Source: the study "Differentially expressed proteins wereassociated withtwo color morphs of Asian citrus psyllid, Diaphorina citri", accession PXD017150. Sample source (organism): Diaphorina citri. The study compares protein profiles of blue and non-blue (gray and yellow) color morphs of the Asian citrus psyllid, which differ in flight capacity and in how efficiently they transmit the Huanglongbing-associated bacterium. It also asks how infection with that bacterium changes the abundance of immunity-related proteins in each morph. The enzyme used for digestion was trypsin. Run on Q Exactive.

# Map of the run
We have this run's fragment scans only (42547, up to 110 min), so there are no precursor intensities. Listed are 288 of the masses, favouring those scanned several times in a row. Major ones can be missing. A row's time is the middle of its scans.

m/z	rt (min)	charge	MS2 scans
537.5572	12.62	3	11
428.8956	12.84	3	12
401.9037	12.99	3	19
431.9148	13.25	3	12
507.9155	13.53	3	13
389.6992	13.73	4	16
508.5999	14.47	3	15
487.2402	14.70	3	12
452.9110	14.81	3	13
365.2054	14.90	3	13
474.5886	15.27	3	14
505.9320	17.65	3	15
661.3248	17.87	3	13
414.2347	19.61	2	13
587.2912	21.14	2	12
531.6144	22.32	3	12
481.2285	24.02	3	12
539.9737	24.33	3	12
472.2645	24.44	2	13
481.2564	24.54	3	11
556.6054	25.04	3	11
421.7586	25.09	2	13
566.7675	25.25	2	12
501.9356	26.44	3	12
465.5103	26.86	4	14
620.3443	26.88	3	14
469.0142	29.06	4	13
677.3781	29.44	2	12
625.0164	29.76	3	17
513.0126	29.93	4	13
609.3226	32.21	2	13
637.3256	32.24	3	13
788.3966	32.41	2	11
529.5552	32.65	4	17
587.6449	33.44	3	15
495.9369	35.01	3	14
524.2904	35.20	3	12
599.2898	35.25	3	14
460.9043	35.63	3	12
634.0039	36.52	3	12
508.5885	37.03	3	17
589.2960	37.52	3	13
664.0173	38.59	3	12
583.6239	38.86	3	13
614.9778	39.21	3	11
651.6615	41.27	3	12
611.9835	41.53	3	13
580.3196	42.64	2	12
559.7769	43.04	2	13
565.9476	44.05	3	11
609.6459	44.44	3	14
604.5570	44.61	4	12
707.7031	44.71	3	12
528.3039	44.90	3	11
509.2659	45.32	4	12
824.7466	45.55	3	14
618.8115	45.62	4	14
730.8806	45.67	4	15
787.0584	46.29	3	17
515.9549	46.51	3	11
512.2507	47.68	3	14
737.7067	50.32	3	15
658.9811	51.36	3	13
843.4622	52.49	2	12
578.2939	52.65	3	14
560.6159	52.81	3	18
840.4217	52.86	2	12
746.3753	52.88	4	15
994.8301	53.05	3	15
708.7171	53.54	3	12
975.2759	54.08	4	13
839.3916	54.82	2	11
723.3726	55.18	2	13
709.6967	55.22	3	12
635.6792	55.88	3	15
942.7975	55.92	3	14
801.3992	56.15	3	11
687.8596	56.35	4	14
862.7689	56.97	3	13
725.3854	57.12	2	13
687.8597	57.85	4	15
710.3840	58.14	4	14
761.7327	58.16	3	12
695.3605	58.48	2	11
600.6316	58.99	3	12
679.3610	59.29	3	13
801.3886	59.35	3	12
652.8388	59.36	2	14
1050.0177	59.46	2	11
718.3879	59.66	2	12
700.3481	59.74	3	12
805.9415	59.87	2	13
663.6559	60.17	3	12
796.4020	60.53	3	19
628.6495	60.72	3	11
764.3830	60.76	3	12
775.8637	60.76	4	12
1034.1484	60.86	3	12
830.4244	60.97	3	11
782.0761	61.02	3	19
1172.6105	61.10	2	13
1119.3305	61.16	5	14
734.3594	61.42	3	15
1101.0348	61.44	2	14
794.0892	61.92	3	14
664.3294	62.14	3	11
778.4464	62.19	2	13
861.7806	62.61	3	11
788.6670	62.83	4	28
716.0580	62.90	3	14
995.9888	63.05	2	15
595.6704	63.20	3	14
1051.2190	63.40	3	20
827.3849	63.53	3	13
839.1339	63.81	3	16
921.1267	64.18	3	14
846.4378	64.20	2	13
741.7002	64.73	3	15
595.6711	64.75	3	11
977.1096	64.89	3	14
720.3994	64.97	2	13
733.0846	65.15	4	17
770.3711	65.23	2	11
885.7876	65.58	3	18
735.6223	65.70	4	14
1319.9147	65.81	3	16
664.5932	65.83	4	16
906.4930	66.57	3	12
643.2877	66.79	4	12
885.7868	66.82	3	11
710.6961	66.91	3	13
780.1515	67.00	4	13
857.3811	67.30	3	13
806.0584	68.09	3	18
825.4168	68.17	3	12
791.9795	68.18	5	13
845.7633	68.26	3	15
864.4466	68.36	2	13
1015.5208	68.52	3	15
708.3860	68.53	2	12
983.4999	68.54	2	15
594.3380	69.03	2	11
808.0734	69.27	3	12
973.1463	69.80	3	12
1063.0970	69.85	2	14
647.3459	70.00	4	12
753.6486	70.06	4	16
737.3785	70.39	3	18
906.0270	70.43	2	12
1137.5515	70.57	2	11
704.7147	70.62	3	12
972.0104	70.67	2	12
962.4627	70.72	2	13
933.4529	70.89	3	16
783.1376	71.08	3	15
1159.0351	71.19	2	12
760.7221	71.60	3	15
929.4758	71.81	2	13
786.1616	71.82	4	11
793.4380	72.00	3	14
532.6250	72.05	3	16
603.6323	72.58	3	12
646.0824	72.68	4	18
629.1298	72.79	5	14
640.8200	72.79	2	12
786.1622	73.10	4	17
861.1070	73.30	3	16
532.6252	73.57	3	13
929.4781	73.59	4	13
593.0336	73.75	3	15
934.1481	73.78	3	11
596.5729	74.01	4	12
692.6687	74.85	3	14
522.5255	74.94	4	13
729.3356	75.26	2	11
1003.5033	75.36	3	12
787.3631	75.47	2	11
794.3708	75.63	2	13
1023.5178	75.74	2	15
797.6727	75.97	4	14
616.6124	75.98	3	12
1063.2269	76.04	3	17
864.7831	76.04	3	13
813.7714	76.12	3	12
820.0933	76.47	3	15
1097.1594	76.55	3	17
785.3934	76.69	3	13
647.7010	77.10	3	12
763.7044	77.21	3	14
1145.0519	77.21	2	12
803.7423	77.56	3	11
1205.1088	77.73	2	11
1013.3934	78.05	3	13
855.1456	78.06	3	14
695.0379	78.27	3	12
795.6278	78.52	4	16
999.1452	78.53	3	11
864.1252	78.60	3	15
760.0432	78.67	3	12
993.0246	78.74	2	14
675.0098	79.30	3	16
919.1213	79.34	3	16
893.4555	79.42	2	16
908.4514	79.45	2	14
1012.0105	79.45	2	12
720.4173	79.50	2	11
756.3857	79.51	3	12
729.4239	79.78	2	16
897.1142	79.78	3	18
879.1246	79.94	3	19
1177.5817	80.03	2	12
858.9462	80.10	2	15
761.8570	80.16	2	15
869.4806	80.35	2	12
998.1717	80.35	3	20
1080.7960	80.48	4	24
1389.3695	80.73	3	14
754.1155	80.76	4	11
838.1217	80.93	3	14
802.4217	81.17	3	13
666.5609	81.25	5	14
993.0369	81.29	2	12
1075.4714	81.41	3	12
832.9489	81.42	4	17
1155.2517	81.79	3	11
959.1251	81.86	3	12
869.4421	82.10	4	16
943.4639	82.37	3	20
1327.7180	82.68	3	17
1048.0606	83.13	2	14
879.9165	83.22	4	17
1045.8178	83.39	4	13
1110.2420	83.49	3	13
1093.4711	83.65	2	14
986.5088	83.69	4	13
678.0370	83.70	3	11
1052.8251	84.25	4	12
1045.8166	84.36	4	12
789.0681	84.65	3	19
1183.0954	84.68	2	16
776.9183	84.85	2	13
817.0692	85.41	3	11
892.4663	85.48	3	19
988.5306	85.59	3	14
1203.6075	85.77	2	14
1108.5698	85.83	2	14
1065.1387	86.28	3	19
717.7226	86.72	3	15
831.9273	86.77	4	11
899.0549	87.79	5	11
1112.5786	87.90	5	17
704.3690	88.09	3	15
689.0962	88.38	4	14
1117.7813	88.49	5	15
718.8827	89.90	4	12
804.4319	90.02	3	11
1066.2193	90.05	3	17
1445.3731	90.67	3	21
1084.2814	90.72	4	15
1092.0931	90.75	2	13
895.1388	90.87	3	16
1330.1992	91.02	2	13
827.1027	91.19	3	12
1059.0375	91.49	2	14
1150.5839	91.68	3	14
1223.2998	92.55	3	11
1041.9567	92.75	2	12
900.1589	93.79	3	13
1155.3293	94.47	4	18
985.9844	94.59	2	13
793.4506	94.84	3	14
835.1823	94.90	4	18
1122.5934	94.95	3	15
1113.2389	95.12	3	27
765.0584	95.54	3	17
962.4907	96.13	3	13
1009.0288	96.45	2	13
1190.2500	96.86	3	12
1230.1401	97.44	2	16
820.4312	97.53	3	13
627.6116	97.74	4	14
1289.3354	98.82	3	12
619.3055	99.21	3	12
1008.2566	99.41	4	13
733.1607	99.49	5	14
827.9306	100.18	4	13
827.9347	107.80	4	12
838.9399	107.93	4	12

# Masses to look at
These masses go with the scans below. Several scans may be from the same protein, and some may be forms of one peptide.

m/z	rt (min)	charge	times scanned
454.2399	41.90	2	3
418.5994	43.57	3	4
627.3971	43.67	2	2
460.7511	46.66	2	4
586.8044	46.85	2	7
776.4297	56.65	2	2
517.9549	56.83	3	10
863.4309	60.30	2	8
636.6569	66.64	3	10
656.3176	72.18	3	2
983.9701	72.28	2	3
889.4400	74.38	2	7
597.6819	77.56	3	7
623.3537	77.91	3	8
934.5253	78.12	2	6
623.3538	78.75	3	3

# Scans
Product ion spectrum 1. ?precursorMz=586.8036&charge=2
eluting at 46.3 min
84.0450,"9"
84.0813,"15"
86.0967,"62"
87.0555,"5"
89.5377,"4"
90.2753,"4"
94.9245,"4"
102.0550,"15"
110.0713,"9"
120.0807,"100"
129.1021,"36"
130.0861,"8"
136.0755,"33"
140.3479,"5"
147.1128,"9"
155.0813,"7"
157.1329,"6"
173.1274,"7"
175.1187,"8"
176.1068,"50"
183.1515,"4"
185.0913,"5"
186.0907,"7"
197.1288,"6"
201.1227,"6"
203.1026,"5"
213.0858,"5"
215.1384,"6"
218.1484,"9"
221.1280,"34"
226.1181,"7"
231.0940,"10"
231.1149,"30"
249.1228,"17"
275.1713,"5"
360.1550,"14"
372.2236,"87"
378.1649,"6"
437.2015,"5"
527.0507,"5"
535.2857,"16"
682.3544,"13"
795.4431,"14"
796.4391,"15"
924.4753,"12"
Putative IDs:
1. FTELFYPGAK (99%)
Protein: Glycerol-3-phosphate dehydrogenase [NAD(+)] (LOC103514396, A0A1S4EHZ4)
Interpreted peaks: 120.08 is immonium F, 372.22 is y4, 86.10 is immonium L/I, 129.10 is y1-H2O, 221.13 is a2, 136.08 is immonium Y, 231.11 is b2-H2O, 249.12 is b2, 535.29 is y5, 84.08 is immonium K-NH3, 102.06 is immonium E, 360.16 is b3-H2O, 795.44 is y7, 682.35 is y6, 924.48 is y8, 84.05 is immonium E-H2O, 147.11 is y1, 218.15 is y2, 130.09 is y1-NH3, 155.08 is int. PG, 226.12 is int. PGA, 201.12 is y2-NH3, 378.16 is b3, 275.17 is y3

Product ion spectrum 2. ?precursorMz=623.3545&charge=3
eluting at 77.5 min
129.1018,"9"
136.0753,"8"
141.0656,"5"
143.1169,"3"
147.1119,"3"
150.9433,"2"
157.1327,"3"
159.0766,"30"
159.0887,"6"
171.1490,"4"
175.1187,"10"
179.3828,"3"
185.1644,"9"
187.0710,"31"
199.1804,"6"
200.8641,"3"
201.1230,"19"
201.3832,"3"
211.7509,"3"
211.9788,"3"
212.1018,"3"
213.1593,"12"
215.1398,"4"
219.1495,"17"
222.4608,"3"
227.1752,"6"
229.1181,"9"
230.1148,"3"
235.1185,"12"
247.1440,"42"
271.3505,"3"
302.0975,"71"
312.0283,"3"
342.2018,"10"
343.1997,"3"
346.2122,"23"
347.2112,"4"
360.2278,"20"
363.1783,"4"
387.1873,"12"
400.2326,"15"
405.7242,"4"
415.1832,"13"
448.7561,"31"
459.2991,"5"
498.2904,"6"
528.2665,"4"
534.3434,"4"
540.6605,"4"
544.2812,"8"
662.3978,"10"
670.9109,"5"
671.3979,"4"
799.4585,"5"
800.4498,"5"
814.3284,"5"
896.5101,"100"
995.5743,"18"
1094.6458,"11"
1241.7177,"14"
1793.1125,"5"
Putative IDs:
1. DADILVFVVPHQFIVR (99%)
Protein: Glycerol-3-phosphate dehydrogenase [NAD(+)] (LOC103514396, A0A1S4EHZ4)
Interpreted peaks: 896.51 is y7, 302.10 is b3, 247.14 is int. VF, 187.07 is b2, 448.76 is y7++, 159.08 is a2, 346.21 is int. VFV, 360.23 is int. LVF, 201.12 is int. DI-CO, 995.57 is y8, 219.15 is int. VF-CO, 400.23 is y6++, 1241.72 is y10, 415.18 is b4, 235.12 is int. PH, 213.16 is int. LV, 387.19 is a4, 1094.65 is y9, 342.20 is int. DIL, 175.12 is y1, 662.40 is y5, 229.12 is int. DI, 185.16 is int. LV-CO, 498.29 is y8++, 227.18 is int. IL, 199.18 is int. IL-CO, 799.46 is y6, 459.30 is int. LVFV, 528.27 is b5, 363.18 is int. PHQ, 534.34 is y4

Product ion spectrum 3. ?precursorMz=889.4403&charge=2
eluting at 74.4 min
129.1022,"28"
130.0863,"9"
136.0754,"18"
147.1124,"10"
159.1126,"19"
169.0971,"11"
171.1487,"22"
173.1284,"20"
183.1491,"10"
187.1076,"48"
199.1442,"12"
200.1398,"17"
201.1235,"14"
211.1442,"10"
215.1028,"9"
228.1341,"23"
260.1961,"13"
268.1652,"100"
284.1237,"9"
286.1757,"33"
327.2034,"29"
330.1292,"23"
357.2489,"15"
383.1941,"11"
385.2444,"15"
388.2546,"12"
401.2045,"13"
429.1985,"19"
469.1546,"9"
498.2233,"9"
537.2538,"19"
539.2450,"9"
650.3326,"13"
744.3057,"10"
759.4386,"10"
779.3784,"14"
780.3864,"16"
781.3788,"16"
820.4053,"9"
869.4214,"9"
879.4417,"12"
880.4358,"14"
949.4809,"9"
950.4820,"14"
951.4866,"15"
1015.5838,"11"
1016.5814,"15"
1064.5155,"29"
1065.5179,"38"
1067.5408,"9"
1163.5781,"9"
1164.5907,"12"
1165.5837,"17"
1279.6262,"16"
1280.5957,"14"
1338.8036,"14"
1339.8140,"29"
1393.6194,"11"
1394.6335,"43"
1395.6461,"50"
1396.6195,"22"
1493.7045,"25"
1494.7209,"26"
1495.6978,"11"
Putative IDs:
1. VSVVDDVDAVEIC(mmts)GALK (99%)
Protein: Glycerol-3-phosphate dehydrogenase [NAD(+)] (LOC103514396, A0A1S4EHZ4)
Interpreted peaks: 268.17 is b3-H2O, 187.11 is b2, 1065.52 is y10 M+1, 286.18 is b3, 1064.52 is y10, 129.10 is y1-H2O, 330.13 is int. VDD, 537.25 is y5, 429.20 is int. VVDD, 159.11 is a2, 357.25 is a4, 385.24 is b4, 779.38 is y7, 880.44 is parent-H2O++, 401.20 is int. SVVD, 650.33 is y6, 260.20 is y2, 388.25 is y4, 1164.59 is y11 M+1, 169.10 is b2-H2O, 1393.62 is y13, 147.11 is y1, 130.09 is y1-NH3, 949.48 is y9, 1163.58 is y11

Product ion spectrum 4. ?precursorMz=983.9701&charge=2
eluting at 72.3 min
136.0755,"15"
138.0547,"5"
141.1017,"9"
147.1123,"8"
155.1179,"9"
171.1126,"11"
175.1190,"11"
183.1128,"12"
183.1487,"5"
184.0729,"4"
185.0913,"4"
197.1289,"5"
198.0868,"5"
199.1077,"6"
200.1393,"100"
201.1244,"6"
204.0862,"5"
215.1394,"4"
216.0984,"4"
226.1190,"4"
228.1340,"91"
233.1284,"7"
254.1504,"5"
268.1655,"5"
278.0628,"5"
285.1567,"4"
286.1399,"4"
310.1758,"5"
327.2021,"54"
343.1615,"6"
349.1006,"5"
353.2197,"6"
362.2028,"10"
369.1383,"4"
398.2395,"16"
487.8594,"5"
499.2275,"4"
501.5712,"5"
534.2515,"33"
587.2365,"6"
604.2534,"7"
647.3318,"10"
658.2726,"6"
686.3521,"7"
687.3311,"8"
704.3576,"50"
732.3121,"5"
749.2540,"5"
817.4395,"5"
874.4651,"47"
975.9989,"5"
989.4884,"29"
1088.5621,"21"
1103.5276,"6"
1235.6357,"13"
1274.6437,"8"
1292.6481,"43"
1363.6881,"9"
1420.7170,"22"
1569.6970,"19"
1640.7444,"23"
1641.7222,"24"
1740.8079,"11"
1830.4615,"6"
Putative IDs:
1. NIVAC(mmts)GAGFVDGLGLGDNTK (99%)
Protein: Glycerol-3-phosphate dehydrogenase [NAD(+)] (LOC103514396, A0A1S4EHZ4)
Interpreted peaks: 200.14 is a2, 228.13 is b2, 327.20 is b3, 704.36 is y7, 874.47 is y9, 1292.65 is y13, 534.25 is y5, 989.49 is y10, 1640.74 is y17, 1420.72 is y15, 1088.56 is y11, 1569.70 is y16, 398.24 is b4, 1235.64 is y12, 171.11 is int. VA, 362.20 is y3, 647.33 is y6, 1363.69 is y14, 687.33 is y7-NH3, 1274.64 is y13-H2O, 147.11 is y1, 604.25 is b6, 686.35 is y7-H2O, 587.24 is b6-NH3, 658.27 is b7-NH3, 343.16 is int. DGLG, 198.09 is int. NT-H2O, 817.44 is y8, 732.31 is b8, 278.06 is int. AC(mmts)G, 349.10 is int. AC(mmts)GA, 310.18 is b3-NH3, 216.10 is int. NT, 286.14 is int. DGL

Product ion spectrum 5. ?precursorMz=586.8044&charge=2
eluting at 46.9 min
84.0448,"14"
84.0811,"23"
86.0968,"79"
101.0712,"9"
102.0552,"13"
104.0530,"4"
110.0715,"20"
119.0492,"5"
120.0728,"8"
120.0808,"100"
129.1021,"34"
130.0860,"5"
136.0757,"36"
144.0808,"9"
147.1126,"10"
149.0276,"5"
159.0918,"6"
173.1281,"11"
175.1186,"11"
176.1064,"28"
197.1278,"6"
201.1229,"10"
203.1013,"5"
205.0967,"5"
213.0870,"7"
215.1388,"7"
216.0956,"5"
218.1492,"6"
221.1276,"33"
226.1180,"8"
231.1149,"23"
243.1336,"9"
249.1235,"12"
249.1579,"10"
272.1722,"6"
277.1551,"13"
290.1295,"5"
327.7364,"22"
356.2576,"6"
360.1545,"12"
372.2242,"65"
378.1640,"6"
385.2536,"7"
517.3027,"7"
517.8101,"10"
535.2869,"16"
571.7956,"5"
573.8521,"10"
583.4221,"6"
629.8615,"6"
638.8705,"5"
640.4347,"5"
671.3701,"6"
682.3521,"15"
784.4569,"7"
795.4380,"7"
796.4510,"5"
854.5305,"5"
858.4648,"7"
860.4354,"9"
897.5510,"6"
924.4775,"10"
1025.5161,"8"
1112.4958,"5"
The same precursor as scan 1. The peaks in common include that scan's b3, y1, y2, y4, y5, y6, y7 and y8.
Putative IDs:
1. FTELFYPGAK (99%)
Protein: Glycerol-3-phosphate dehydrogenase [NAD(+)] (LOC103514396, A0A1S4EHZ4)
Interpreted peaks: 120.08 is immonium F, 86.10 is immonium L/I, 372.22 is y4, 136.08 is immonium Y, 129.10 is y1-H2O, 221.13 is a2, 84.08 is immonium K-NH3, 231.11 is b2-H2O, 535.29 is y5, 682.35 is y6, 84.04 is immonium E-H2O, 102.06 is immonium E, 249.12 is b2, 360.15 is b3-H2O, 201.12 is y2-NH3, 147.11 is y1, 924.48 is y8, 243.13 is int. EL, 226.12 is int. PGA, 1025.52 is y9, 795.44 is y7, 215.14 is int. EL-CO, 218.15 is y2, 378.16 is b3, 130.09 is y1-NH3

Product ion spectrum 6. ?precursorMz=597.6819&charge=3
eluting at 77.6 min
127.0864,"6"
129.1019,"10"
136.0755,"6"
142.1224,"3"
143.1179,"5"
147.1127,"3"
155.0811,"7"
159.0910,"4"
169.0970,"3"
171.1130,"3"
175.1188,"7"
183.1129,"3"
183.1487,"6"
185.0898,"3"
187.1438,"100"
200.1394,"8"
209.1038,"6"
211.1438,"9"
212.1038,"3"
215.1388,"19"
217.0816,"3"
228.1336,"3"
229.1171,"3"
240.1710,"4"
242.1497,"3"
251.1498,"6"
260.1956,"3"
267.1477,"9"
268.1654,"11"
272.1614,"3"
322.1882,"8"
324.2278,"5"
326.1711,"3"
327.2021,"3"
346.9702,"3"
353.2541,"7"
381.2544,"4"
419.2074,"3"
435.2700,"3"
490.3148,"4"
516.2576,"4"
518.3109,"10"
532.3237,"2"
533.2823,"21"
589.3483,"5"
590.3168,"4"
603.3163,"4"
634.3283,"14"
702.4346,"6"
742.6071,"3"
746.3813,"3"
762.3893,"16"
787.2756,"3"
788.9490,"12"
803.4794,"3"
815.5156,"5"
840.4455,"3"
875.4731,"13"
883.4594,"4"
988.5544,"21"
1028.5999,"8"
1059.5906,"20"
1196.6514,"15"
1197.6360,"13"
Putative IDs:
1. TLGPLLHALLQTPNFR (99%)
Protein: Glycerol-3-phosphate dehydrogenase [NAD(+)] (LOC103514396, A0A1S4EHZ4)
Interpreted peaks: 187.14 is a2, 988.55 is y8, 533.28 is y4, 1059.59 is y9, 215.14 is b2, 762.39 is y6, 1196.65 is y10, 634.33 is y5, 875.47 is y7, 788.95 is y14++, 268.17 is int. LGP, 211.14 is int. PL, 267.15 is y4++, 322.19 is y2, 155.08 is int. GP, 175.12 is y1, 209.10 is int. HA, 127.09 is int. GP-CO, 183.15 is int. PL-CO, 251.15 is int. LH, 143.12 is int. LG-CO, 324.23 is int. PLL, 590.32 is y10-NH3++, 516.26 is y4-NH3, 171.11 is int. LG, 435.27 is int. LLHA, 272.16 is b3, 212.10 is int. PN, 419.21 is y3-NH3, 803.48 is b8, 242.15 is int. LQ, 532.32 is int. PLLHA

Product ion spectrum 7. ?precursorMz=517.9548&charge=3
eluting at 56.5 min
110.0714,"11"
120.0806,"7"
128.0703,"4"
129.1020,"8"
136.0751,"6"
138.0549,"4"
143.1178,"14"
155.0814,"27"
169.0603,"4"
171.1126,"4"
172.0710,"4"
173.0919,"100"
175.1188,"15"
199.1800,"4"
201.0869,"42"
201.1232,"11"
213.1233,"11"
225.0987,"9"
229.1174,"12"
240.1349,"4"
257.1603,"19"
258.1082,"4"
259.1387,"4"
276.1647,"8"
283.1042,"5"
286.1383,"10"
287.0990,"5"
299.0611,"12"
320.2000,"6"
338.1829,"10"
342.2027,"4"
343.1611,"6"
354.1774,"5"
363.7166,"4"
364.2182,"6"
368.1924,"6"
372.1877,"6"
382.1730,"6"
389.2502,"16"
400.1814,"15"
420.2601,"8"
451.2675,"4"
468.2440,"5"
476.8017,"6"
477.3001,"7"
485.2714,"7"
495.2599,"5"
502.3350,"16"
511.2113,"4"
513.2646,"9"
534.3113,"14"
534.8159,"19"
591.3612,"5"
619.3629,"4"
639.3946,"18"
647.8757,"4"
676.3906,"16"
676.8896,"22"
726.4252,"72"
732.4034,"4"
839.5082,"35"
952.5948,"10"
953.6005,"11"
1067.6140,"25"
Putative IDs:
1. AEGGGIDLISHIITR (99%)
Protein: Glycerol-3-phosphate dehydrogenase [NAD(+)] (LOC103514396, A0A1S4EHZ4)
Interpreted peaks: 173.09 is a2, 726.43 is y6, 201.09 is b2, 839.51 is y7, 1067.61 is y9, 676.89 is y13++ M+1, 639.39 is y5, 502.34 is y4, 676.39 is y13++, 389.25 is y3, 175.12 is y1, 534.31 is y9++, 143.12 is int. GI-CO, 229.12 is int. ID, 110.07 is immonium H, 201.12 is int. IS, 953.60 is y8 M+1, 286.14 is int. GID, 338.18 is int. ISH, 952.59 is y8, 225.10 is int. SH, 420.26 is y7++, 276.16 is y2, 477.30 is y8++ M+1, 476.80 is y8++, 320.20 is y5++, 343.16 is int. GGID, 172.07 is int. GGG, 732.40 is y14-NH3++, 647.88 is y12++, 363.72 is y6++, 619.36 is y11++, 259.14 is y2-NH3, 171.11 is int. GI, 342.20 is int. IDL, 451.27 is int. LISH, 258.11 is b3

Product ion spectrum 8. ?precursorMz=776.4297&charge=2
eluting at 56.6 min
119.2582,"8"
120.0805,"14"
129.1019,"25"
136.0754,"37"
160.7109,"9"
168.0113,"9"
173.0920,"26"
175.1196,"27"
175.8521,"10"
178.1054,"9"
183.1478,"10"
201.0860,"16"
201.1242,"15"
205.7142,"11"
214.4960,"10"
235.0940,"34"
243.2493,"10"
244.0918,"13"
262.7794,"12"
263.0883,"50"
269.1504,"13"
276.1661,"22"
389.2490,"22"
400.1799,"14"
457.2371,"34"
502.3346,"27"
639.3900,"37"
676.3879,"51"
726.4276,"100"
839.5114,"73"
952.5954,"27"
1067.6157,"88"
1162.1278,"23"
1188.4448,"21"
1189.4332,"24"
The same neutral mass as scan 7, at another charge and at about the same time. Recurring here: scan 7's y3, y4, y5, y6, y7, y8, y9 and y13++.
Putative IDs:
1. AEGGGIDLISHIITR (99%)
Protein: Glycerol-3-phosphate dehydrogenase [NAD(+)] (LOC103514396, A0A1S4EHZ4)
Interpreted peaks: 726.43 is y6, 1067.62 is y9, 839.51 is y7, 676.39 is y13++, 639.39 is y5, 952.60 is y8, 502.33 is y4, 175.12 is y1, 173.09 is a2, 389.25 is y3, 276.17 is y2, 201.09 is b2, 201.12 is int. IS, 244.09 is int. EGG

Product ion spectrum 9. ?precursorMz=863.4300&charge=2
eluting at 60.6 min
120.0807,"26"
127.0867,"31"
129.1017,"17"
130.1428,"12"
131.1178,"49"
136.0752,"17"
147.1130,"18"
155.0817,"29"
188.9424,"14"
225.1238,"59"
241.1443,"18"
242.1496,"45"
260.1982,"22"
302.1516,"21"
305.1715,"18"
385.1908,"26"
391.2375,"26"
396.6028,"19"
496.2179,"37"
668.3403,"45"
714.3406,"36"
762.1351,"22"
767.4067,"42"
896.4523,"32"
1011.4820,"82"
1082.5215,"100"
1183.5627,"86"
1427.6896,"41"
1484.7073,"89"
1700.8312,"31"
Putative IDs:
1. LQGPFTADEVNYMLK (99%)
Protein: Glycerol-3-phosphate dehydrogenase [NAD(+)] (LOC103514396, A0A1S4EHZ4)
Interpreted peaks: 1082.52 is y9, 1484.71 is y13, 1183.56 is y10, 1011.48 is y8, 225.12 is b2-NH3, 242.15 is b2, 668.34 is y5, 767.41 is y6, 1427.69 is y12, 714.34 is y12++, 896.45 is y7, 127.09 is int. GP-CO, 155.08 is int. GP, 391.24 is y3, 120.08 is immonium F, 260.20 is y2, 302.15 is int. GPF, 147.11 is y1, 129.10 is y1-H2O, 136.08 is immonium Y

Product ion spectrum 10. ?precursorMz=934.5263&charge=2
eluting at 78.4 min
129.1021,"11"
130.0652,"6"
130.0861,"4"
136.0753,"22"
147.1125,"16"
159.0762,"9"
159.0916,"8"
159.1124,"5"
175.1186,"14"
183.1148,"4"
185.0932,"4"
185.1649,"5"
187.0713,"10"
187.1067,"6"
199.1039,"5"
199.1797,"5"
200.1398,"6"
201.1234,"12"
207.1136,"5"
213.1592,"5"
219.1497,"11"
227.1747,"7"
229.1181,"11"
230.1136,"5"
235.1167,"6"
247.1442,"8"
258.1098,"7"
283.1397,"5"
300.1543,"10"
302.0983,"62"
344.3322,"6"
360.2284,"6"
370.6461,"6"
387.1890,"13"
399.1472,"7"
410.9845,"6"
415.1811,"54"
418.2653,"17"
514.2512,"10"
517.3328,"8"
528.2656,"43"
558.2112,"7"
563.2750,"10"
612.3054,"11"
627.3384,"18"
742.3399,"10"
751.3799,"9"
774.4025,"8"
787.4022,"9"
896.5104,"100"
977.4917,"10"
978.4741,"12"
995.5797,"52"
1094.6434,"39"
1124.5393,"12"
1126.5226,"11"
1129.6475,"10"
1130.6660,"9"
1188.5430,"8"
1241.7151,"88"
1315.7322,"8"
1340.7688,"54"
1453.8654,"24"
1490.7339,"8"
Same neutral mass as scan 2, at another charge. The peaks in common include that scan's b3, b4, b5, y1, y7, y8, y9 and y10.
Putative IDs:
1. DADILVFVVPHQFIVR (99%)
Protein: Glycerol-3-phosphate dehydrogenase [NAD(+)] (LOC103514396, A0A1S4EHZ4)
Interpreted peaks: 896.51 is y7, 1241.72 is y10, 302.10 is b3, 415.18 is b4, 995.58 is y8, 528.27 is b5, 1094.64 is y9, 1453.87 is y12, 627.34 is b6, 175.12 is y1, 387.19 is a4, 201.12 is int. DI-CO, 229.12 is int. DI, 219.15 is int. VF-CO, 187.07 is b2, 300.15 is int. ADI, 159.08 is a2, 774.40 is b7, 247.14 is int. VF, 227.17 is int. IL, 360.23 is int. LVF, 235.12 is int. PH, 213.16 is int. LV, 185.16 is int. LV-CO, 199.18 is int. IL-CO

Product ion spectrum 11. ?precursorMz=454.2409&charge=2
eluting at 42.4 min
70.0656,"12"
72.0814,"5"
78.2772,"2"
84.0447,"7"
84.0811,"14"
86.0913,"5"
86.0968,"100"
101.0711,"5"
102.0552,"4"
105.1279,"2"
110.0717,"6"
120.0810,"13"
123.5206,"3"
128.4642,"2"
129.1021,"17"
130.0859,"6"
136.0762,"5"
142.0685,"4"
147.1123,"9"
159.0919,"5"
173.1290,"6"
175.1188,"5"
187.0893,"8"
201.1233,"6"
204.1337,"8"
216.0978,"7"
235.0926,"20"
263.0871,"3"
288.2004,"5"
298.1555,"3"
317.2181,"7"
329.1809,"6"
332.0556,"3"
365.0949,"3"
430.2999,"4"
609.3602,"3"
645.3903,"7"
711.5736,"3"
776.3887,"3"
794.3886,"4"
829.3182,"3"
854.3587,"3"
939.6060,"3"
Putative IDs:
1. LC(mmts)SQLLGK (99%)
Protein: Glycerol-3-phosphate dehydrogenase [NAD(+)] (LOC103514396, A0A1S4EHZ4)
Interpreted peaks: 86.10 is immonium L/I, 235.09 is a2, 129.10 is y1-H2O, 84.08 is immonium K-NH3, 147.11 is y1, 204.13 is y2, 317.22 is y3, 645.39 is y6, 216.10 is int. SQ, 84.04 is immonium Q-NH3, 329.18 is int. SQL, 130.09 is y1-NH3, 101.07 is immonium Q, 794.39 is y7, 430.30 is y4, 365.09 is int. C(mmts)SQ, 263.09 is b2

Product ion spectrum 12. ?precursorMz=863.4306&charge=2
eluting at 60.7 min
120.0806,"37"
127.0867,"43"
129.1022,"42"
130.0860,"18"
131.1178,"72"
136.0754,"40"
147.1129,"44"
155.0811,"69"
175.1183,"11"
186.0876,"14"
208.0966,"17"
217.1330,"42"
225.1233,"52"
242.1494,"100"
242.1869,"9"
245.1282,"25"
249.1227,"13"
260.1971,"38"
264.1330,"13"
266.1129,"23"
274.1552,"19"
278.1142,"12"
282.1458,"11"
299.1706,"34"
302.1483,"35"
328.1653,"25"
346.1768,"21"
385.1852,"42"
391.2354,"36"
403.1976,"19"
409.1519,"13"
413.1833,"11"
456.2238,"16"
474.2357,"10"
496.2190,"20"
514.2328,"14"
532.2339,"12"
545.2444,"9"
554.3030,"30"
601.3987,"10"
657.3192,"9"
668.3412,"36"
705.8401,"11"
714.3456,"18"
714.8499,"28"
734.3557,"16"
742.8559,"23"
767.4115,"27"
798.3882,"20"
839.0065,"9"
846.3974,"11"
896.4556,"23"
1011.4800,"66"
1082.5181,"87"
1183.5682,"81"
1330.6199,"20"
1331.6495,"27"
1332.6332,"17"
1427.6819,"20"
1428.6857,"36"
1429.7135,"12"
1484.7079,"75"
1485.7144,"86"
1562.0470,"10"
Same precursor as scan 9 and at about the same time. Shared peaks include that scan's y6, y7, y8, y9, y10, y12, y12++ and y13.
Putative IDs:
1. LQGPFTADEVNYMLK (99%)
Protein: Glycerol-3-phosphate dehydrogenase [NAD(+)] (LOC103514396, A0A1S4EHZ4)
Interpreted peaks: 242.15 is b2, 1082.52 is y9, 1485.71 is y13 M+1, 1183.57 is y10, 1484.71 is y13, 155.08 is int. GP, 1011.48 is y8, 225.12 is b2-NH3, 147.11 is y1, 127.09 is int. GP-CO, 129.10 is y1-H2O, 217.13 is int. PF-CO, 136.08 is immonium Y, 260.20 is y2, 120.08 is immonium F, 391.24 is y3, 668.34 is y5, 1428.69 is y12 M+1, 302.15 is int. GPF, 299.17 is b3, 554.30 is y4, 714.85 is y12++ M+1, 767.41 is y6, 328.17 is int. PFT-H2O, 245.13 is int. PF, 896.46 is y7, 742.86 is y13++, 346.18 is int. PFT, 1427.68 is y12, 1330.62 is y11, 403.20 is int. GPFT, 130.09 is y1-NH3, 714.35 is y12++, 186.09 is int. QG, 249.12 is int. FT, 409.15 is int. NYM, 278.11 is int. NY, 282.15 is b3-NH3, 705.84 is y12-NH3++, 242.19 is y2-H2O

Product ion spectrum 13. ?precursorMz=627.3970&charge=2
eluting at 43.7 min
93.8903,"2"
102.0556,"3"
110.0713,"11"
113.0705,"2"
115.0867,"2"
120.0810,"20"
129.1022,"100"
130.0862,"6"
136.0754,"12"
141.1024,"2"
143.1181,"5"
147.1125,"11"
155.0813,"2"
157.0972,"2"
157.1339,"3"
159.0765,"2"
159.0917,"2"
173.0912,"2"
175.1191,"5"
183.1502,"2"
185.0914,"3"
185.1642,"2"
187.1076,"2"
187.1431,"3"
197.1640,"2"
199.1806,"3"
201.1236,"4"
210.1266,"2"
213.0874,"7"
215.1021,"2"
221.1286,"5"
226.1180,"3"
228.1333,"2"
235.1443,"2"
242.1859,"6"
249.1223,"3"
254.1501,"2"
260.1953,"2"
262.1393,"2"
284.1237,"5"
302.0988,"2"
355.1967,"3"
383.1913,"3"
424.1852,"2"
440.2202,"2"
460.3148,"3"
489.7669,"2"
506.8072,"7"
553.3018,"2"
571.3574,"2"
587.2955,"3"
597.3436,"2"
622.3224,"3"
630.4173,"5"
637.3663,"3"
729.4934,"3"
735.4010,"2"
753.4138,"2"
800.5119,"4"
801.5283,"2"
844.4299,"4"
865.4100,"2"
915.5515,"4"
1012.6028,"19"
Putative IDs:
1. IKPDAVGLSLIK (99%)
Protein: Glycerol-3-phosphate dehydrogenase [NAD(+)] (LOC103514396, A0A1S4EHZ4)
Interpreted peaks: 129.10 is y1-H2O, 1012.60 is y10, 147.11 is y1, 506.81 is y10++, 242.19 is b2, 130.09 is y1-NH3, 284.12 is int. PDA, 630.42 is y6, 915.55 is y9, 800.51 is y8, 383.19 is int. PDAV, 460.31 is y4, 729.49 is y7, 260.20 is y2, 228.13 is int. AVG

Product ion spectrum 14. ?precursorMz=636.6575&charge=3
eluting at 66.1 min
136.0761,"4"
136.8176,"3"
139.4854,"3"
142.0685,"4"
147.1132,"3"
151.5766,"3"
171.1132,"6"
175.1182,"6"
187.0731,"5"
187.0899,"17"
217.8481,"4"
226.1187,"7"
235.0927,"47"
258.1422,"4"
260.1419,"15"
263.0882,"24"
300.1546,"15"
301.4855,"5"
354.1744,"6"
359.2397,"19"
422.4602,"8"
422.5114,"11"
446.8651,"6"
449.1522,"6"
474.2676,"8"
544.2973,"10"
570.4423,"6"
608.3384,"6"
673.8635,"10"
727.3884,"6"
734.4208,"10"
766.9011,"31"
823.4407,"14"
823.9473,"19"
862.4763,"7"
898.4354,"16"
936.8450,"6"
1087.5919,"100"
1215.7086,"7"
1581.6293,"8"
Putative IDs:
1. IC(mmts)IGEMKPQQFIDAIR (99%)
Protein: Glycerol-3-phosphate dehydrogenase [NAD(+)] (LOC103514396, A0A1S4EHZ4)
Interpreted peaks: 1087.59 is y9, 235.09 is a2, 766.90 is y13++, 263.09 is b2, 823.95 is y14++ M+1, 359.24 is y3, 260.14 is int. MK, 300.15 is int. IGE, 823.44 is y14++, 734.42 is y6, 673.86 is y11++, 544.30 is y9++, 474.27 is y4, 862.48 is y7, 226.12 is int. PQ, 449.15 is int. C(mmts)IGE, 608.34 is y10++, 354.17 is int. PQQ, 171.11 is int. IG, 175.12 is y1, 187.07 is int. GE

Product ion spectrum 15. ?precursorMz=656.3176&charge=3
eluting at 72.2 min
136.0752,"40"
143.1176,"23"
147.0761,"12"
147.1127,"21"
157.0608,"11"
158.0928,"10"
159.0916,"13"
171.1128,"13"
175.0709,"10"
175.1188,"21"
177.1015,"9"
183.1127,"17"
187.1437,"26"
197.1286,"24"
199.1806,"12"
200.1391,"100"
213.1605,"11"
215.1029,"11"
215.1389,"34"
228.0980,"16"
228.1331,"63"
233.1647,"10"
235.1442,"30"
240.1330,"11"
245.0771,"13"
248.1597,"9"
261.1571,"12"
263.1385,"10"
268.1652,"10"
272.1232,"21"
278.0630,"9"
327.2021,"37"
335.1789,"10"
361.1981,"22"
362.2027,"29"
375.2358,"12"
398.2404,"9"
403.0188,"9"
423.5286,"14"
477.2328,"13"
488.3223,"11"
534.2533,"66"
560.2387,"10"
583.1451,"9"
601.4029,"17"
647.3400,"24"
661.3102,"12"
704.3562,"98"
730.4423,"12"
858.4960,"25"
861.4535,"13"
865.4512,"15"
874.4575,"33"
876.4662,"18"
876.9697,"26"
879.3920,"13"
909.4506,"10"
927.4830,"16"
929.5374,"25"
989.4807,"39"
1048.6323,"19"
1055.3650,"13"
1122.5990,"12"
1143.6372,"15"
The same neutral mass as scan 4, at another charge and at about the same time. Shared peaks include scan 4's b4, y1, y3, y5, y6, y7, y9 and y10.
Putative IDs:
1. NIVAC(mmts)GAGFVDGLGLGDNTK (99%)
Protein: Glycerol-3-phosphate dehydrogenase [NAD(+)] (LOC103514396, A0A1S4EHZ4)
Interpreted peaks: 200.14 is a2, 704.36 is y7, 534.25 is y5, 228.13 is b2, 989.48 is y10, 327.20 is b3, 874.46 is y9, 362.20 is y3, 647.34 is y6, 143.12 is int. VA-CO, 147.11 is y1, 272.12 is int. VDG, 477.23 is y4, 171.11 is int. VA, 879.39 is b9, 215.10 is int. VD, 213.16 is int. IV, 248.16 is y2, 398.24 is b4, 278.06 is int. AC(mmts)G

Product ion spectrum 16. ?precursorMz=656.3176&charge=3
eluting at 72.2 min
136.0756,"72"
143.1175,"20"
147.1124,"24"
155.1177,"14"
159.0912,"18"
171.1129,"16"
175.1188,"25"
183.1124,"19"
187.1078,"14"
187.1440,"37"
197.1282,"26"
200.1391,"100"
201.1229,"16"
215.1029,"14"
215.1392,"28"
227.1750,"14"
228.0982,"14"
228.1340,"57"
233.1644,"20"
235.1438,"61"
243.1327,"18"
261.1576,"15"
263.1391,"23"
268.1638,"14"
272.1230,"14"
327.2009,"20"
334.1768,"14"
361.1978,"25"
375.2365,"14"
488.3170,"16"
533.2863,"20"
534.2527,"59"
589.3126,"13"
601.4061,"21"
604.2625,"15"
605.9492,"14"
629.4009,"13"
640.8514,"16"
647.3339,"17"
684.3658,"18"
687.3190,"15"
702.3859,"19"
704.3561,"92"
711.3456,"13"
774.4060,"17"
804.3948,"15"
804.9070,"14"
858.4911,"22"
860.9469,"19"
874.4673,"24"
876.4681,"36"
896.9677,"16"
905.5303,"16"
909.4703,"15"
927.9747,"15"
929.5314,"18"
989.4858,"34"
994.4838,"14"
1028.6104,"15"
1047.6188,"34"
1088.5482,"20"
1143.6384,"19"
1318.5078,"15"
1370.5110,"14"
Same precursor as scan 15 and at about the same time. Recurring here: scan 15's b2, b3, y1, y5, y6, y7, y9 and y10.
Putative IDs:
1. NIVAC(mmts)GAGFVDGLGLGDNTK (99%)
Protein: Glycerol-3-phosphate dehydrogenase [NAD(+)] (LOC103514396, A0A1S4EHZ4)
Interpreted peaks: 200.14 is a2, 704.36 is y7, 534.25 is y5, 228.13 is b2, 989.49 is y10, 147.11 is y1, 874.47 is y9, 327.20 is b3, 1088.55 is y11, 647.33 is y6, 604.26 is b6, 687.32 is y7-NH3, 272.12 is int. VDG

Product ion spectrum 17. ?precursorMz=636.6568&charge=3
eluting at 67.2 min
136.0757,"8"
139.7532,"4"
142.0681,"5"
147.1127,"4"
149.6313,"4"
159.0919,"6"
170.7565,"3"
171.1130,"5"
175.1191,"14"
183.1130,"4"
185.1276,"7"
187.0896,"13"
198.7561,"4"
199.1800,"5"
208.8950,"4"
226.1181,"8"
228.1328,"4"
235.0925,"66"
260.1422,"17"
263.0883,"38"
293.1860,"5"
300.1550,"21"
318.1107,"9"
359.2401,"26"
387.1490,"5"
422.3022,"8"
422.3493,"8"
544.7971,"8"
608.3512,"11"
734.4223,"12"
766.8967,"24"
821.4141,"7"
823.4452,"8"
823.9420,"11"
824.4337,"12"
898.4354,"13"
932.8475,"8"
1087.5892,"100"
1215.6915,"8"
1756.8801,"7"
The same precursor as scan 14. The peaks in common include that scan's b2, y1, y3, y6, y9, y10++, y13++ and y14++.
Putative IDs:
1. IC(mmts)IGEMKPQQFIDAIR (90%)
Protein: Glycerol-3-phosphate dehydrogenase [NAD(+)] (LOC103514396, A0A1S4EHZ4)
Interpreted peaks: 1087.59 is y9, 235.09 is a2, 263.09 is b2, 359.24 is y3, 766.90 is y13++, 300.16 is int. IGE, 260.14 is int. MK, 175.12 is y1, 734.42 is y6, 608.35 is y10++, 823.94 is y14++ M+1, 318.11 is int. GEM, 823.45 is y14++, 1215.69 is y10, 226.12 is int. PQ, 185.13 is int. AI, 171.11 is int. IG

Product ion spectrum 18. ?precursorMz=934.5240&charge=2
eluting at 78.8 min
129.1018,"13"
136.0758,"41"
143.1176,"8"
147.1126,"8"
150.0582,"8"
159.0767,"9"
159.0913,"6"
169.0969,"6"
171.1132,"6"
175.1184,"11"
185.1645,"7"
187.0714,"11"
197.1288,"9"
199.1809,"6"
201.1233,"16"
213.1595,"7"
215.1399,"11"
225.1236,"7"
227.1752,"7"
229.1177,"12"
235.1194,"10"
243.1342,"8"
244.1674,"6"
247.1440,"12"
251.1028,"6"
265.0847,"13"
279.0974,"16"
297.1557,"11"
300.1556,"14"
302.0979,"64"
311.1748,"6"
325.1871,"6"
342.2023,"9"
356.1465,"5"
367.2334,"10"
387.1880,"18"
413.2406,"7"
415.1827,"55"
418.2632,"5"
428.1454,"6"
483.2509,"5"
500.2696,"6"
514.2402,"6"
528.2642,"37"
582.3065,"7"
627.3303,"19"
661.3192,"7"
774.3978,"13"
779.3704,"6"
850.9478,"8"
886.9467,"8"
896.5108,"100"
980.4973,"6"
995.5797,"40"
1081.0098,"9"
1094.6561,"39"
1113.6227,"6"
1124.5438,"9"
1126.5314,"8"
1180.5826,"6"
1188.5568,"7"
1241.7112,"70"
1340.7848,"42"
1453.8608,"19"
The same precursor as scan 10 and at about the same time. The peaks in common include that scan's b6, b7, y1, y7, y8, y9, y10 and y12.
Putative IDs:
1. DADILVFVVPHQFIVR (99%)
Protein: Glycerol-3-phosphate dehydrogenase [NAD(+)] (LOC103514396, A0A1S4EHZ4)
Interpreted peaks: 896.51 is y7, 1241.71 is y10, 302.10 is b3, 415.18 is b4, 1340.78 is y11, 995.58 is y8, 1094.66 is y9, 528.26 is b5, 627.33 is b6, 1453.86 is y12, 387.19 is a4, 201.12 is int. DI-CO, 300.16 is int. ADI, 774.40 is b7, 247.14 is int. VF, 229.12 is int. DI, 187.07 is b2, 175.12 is y1, 235.12 is int. PH, 197.13 is int. VP, 342.20 is int. DIL, 159.08 is a2, 413.24 is int. ADIL, 227.18 is int. IL, 185.16 is int. LV-CO, 213.16 is int. LV, 199.18 is int. IL-CO, 500.27 is a5

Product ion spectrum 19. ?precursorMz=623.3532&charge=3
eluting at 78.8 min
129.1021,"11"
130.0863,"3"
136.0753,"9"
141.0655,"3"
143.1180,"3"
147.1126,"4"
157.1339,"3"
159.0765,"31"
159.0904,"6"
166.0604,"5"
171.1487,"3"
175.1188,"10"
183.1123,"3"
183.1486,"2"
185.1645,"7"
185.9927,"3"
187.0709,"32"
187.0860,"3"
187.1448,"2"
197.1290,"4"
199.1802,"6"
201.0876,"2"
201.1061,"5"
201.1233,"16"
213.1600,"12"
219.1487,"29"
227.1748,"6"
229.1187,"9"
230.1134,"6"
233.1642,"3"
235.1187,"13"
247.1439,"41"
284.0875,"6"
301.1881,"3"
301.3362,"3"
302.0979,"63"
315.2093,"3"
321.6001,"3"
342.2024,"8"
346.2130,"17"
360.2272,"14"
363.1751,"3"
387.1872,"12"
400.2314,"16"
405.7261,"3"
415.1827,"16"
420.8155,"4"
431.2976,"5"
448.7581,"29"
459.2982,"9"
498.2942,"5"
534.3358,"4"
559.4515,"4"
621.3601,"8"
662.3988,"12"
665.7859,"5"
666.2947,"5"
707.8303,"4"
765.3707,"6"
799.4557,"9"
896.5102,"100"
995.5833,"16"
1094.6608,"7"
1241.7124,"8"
The same neutral mass as scan 10, in a different charge state and at about the same time. Recurring here: that scan's b2, b3, b4, y1, y7, y8 and y10.
Putative IDs:
1. DADILVFVVPHQFIVR (99%)
Protein: Glycerol-3-phosphate dehydrogenase [NAD(+)] (LOC103514396, A0A1S4EHZ4)
Interpreted peaks: 896.51 is y7, 302.10 is b3, 247.14 is int. VF, 187.07 is b2, 159.08 is a2, 448.76 is y7++, 219.15 is int. VF-CO, 346.21 is int. VFV, 995.58 is y8, 400.23 is y6++, 201.12 is int. DI-CO, 415.18 is b4, 360.23 is int. LVF, 235.12 is int. PH, 662.40 is y5, 213.16 is int. LV, 387.19 is a4, 175.12 is y1, 799.46 is y6, 459.30 is int. LVFV, 229.12 is int. DI, 1241.71 is y10, 342.20 is int. DIL, 621.36 is y10++, 185.16 is int. LV-CO, 199.18 is int. IL-CO, 227.17 is int. IL, 284.09 is b3-H2O, 498.29 is y8++, 534.34 is y4, 197.13 is int. VP, 363.18 is int. PHQ

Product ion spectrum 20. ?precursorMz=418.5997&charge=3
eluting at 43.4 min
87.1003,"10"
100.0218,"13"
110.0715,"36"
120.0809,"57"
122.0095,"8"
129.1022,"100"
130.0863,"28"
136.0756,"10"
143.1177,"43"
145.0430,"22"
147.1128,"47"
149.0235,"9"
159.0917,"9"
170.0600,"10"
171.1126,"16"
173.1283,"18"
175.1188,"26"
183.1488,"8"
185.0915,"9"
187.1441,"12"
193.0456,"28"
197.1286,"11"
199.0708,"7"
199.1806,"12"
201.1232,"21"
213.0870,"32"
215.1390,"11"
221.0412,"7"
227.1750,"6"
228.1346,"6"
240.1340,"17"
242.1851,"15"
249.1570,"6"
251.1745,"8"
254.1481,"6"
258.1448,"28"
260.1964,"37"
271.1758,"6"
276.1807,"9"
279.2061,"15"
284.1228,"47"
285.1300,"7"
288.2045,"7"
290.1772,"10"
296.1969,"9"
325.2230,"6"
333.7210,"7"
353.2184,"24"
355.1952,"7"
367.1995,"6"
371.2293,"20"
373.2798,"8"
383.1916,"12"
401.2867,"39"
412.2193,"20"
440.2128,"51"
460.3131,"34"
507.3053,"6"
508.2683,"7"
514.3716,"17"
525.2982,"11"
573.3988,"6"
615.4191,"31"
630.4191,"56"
The same neutral mass as scan 13, at another charge and at about the same time. The peaks in common include scan 13's b2, y1, y2, y4 and y6.
Putative IDs:
1. IKPDAVGLSLIK (99%)
Protein: Glycerol-3-phosphate dehydrogenase [NAD(+)] (LOC103514396, A0A1S4EHZ4)
Interpreted peaks: 129.10 is y1-H2O, 630.42 is y6, 440.21 is int. PDAVG, 284.12 is int. PDA, 147.11 is y1, 260.20 is y2, 460.31 is y4, 258.14 is int. GLS, 130.09 is y1-NH3, 412.22 is int. KPDA, 371.23 is int. GLSL, 240.13 is int. GLS-H2O, 242.19 is b2, 187.14 is y3++, 383.19 is int. PDAV, 525.30 is b5, 373.28 is y3, 254.15 is b5-H2O++, 573.40 is y5, 228.13 is int. AVG

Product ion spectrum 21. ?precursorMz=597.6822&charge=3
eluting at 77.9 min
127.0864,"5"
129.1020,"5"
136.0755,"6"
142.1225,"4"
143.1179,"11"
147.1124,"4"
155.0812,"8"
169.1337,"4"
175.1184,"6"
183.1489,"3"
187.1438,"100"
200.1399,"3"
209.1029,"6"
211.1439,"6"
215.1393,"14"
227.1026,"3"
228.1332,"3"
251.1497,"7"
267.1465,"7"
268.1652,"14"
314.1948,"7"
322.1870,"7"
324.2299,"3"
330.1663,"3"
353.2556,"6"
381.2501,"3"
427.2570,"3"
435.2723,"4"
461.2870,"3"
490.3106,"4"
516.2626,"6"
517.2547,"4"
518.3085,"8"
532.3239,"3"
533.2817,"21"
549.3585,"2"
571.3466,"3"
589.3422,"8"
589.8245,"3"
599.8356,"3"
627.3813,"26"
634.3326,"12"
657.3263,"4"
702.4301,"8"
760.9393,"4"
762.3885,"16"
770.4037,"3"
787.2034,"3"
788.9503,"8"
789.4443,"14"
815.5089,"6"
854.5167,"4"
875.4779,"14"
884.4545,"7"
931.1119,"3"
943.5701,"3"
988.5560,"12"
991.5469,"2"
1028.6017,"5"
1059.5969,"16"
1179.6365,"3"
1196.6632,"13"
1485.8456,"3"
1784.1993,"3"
Same precursor as scan 6 and at about the same time. The peaks in common include that scan's y4++, y5, y6, y7, y8, y9, y10 and y14++.
Putative IDs:
1. TLGPLLHALLQTPNFR (99%)
Protein: Glycerol-3-phosphate dehydrogenase [NAD(+)] (LOC103514396, A0A1S4EHZ4)
Interpreted peaks: 187.14 is a2, 533.28 is y4, 1059.60 is y9, 762.39 is y6, 268.17 is int. LGP, 875.48 is y7, 215.14 is b2, 1196.66 is y10, 634.33 is y5, 988.56 is y8, 155.08 is int. GP, 788.95 is y14++, 267.15 is y4++, 322.19 is y2, 251.15 is int. LH, 211.14 is int. PL, 209.10 is int. HA, 175.12 is y1, 516.26 is y4-NH3, 127.09 is int. GP-CO, 435.27 is int. LLHA, 183.15 is int. PL-CO, 1179.64 is y10-NH3, 381.25 is int. LGPL, 461.29 is int. PLLH, 589.82 is y10-H2O++, 324.23 is int. PLL, 532.32 is int. PLLHA

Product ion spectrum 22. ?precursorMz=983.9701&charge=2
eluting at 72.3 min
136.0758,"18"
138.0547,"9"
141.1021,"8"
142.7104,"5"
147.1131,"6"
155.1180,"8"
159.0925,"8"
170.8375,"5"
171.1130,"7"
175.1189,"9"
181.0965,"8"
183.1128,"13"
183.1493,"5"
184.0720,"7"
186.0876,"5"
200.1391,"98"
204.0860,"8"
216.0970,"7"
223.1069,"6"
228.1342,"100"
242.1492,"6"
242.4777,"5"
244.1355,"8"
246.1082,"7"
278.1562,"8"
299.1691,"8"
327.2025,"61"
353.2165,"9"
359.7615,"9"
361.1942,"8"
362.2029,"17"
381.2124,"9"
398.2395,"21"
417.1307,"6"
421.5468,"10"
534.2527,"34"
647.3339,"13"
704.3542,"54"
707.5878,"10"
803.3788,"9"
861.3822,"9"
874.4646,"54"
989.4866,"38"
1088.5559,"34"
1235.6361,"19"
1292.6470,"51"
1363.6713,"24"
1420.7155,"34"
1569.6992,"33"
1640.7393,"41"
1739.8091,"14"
Same precursor as scan 4 and at about the same time. The peaks in common include that scan's y10, y11, y12, y13, y14, y15, y16 and y17.
Putative IDs:
1. NIVAC(mmts)GAGFVDGLGLGDNTK (99%)
Protein: Glycerol-3-phosphate dehydrogenase [NAD(+)] (LOC103514396, A0A1S4EHZ4)
Interpreted peaks: 228.13 is b2, 200.14 is a2, 327.20 is b3, 704.35 is y7, 874.46 is y9, 1292.65 is y13, 1640.74 is y17, 989.49 is y10, 1088.56 is y11, 534.25 is y5, 1420.72 is y15, 1569.70 is y16, 1363.67 is y14, 398.24 is b4, 1235.64 is y12, 362.20 is y3, 1739.81 is y18, 647.33 is y6, 381.21 is b4-NH3, 861.38 is b9-H2O, 216.10 is int. NT, 171.11 is int. VA, 147.11 is y1, 186.09 is int. GAG

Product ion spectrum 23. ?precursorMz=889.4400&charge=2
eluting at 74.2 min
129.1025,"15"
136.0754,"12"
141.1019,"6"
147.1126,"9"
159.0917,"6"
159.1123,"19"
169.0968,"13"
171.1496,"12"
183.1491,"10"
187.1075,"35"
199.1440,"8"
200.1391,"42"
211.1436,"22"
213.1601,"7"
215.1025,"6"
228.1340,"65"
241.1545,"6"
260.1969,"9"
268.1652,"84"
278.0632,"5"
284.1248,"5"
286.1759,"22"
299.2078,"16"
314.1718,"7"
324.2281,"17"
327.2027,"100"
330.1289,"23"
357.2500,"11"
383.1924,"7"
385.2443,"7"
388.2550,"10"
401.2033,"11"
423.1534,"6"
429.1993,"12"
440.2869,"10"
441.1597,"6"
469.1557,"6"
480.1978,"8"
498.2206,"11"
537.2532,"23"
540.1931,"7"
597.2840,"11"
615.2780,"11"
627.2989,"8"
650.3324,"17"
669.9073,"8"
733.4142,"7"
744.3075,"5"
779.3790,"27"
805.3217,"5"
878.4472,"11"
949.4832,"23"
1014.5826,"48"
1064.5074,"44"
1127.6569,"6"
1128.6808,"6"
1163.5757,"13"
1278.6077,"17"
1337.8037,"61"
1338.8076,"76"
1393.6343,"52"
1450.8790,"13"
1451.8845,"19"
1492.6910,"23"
Same precursor as scan 3 and at about the same time. Shared peaks include that scan's y4, y5, y6, y7, y9, y10, y11 and y13.
Putative IDs:
1. VSVVDDVDAVEIC(mmts)GALK (99%)
Protein: Glycerol-3-phosphate dehydrogenase [NAD(+)] (LOC103514396, A0A1S4EHZ4)
Interpreted peaks: 268.17 is b3-H2O, 1393.63 is y13, 1064.51 is y10, 187.11 is b2, 779.38 is y7, 949.48 is y9, 1492.69 is y14, 537.25 is y5, 330.13 is int. VDD, 286.18 is b3, 159.11 is a2, 650.33 is y6, 1278.61 is y12, 129.10 is y1-H2O, 169.10 is b2-H2O, 1163.58 is y11, 429.20 is int. VVDD, 878.45 is y8, 597.28 is b6-H2O, 357.25 is a4, 401.20 is int. SVVD, 388.26 is y4, 147.11 is y1, 260.20 is y2, 314.17 is int. VVD, 385.24 is b4, 278.06 is int. C(mmts)GA
Probably co-isolated: NLVLPLIPALTEDLKK [z=2] - 228.13 is b2, 327.20 is b3, 440.29 is b4, 1014.58 is y9, 1337.80 is y12, 1450.88 is y13

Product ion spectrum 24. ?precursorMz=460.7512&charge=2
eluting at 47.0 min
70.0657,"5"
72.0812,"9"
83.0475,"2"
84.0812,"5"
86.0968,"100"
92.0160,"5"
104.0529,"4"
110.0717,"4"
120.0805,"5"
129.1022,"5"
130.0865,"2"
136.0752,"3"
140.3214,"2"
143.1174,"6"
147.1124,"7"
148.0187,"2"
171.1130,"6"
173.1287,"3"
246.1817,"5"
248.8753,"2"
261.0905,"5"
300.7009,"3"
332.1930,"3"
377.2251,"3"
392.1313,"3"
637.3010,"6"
Putative IDs:
1. LGLMEMVK (99%)
Protein: Glycerol-3-phosphate dehydrogenase [NAD(+)] (LOC103514396, A0A1S4EHZ4)
Interpreted peaks: 86.10 is immonium L/I, 72.08 is immonium V, 147.11 is y1, 143.12 is a2, 171.11 is b2, 637.30 is y5, 129.10 is y1-H2O, 246.18 is y2, 261.09 is int. ME, 84.08 is immonium K-NH3, 104.05 is immonium M, 377.23 is y3, 392.13 is int. MEM, 130.09 is y1-NH3

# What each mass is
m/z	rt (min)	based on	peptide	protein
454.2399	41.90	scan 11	LC(mmts)SQLLGK	Glycerol-3-phosphate dehydrogenase [NAD(+)] (A0A1S4EHZ4)
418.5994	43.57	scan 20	IKPDAVGLSLIK	Glycerol-3-phosphate dehydrogenase [NAD(+)] (A0A1S4EHZ4)
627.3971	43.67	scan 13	IKPDAVGLSLIK	Glycerol-3-phosphate dehydrogenase [NAD(+)] (A0A1S4EHZ4)
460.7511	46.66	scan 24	LGLMEMVK	Glycerol-3-phosphate dehydrogenase [NAD(+)] (A0A1S4EHZ4)
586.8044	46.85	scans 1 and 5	FTELFYPGAK	Glycerol-3-phosphate dehydrogenase [NAD(+)] (A0A1S4EHZ4)
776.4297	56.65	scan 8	AEGGGIDLISHIITR	Glycerol-3-phosphate dehydrogenase [NAD(+)] (A0A1S4EHZ4)
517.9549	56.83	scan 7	AEGGGIDLISHIITR	Glycerol-3-phosphate dehydrogenase [NAD(+)] (A0A1S4EHZ4)
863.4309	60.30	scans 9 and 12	LQGPFTADEVNYMLK	Glycerol-3-phosphate dehydrogenase [NAD(+)] (A0A1S4EHZ4)
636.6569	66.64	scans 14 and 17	IC(mmts)IGEMKPQQFIDAIR	Glycerol-3-phosphate dehydrogenase [NAD(+)] (A0A1S4EHZ4)
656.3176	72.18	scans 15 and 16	NIVAC(mmts)GAGFVDGLGLGDNTK	Glycerol-3-phosphate dehydrogenase [NAD(+)] (A0A1S4EHZ4)
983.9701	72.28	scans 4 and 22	NIVAC(mmts)GAGFVDGLGLGDNTK	Glycerol-3-phosphate dehydrogenase [NAD(+)] (A0A1S4EHZ4)
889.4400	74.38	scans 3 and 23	VSVVDDVDAVEIC(mmts)GALK	Glycerol-3-phosphate dehydrogenase [NAD(+)] (A0A1S4EHZ4)
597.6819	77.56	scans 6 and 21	TLGPLLHALLQTPNFR	Glycerol-3-phosphate dehydrogenase [NAD(+)] (A0A1S4EHZ4)
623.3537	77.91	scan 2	DADILVFVVPHQFIVR	Glycerol-3-phosphate dehydrogenase [NAD(+)] (A0A1S4EHZ4)
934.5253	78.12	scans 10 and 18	DADILVFVVPHQFIVR	Glycerol-3-phosphate dehydrogenase [NAD(+)] (A0A1S4EHZ4)
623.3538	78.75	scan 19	DADILVFVVPHQFIVR	Glycerol-3-phosphate dehydrogenase [NAD(+)] (A0A1S4EHZ4)

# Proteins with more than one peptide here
- Scans 1, 2, 3, 4, 5, 6, 7, 8, 9, 10, 11, 12, 13, 14, 15, 16, 17, 18, 19, 20, 21, 22, 23 and 24: 11 peptides of Glycerol-3-phosphate dehydrogenase [NAD(+)] (LOC103514396, A0A1S4EHZ4). These scans cover residues 48-83, 88-102, 136-188, 194-211, 260-274 and 291-306 of its 316 residues.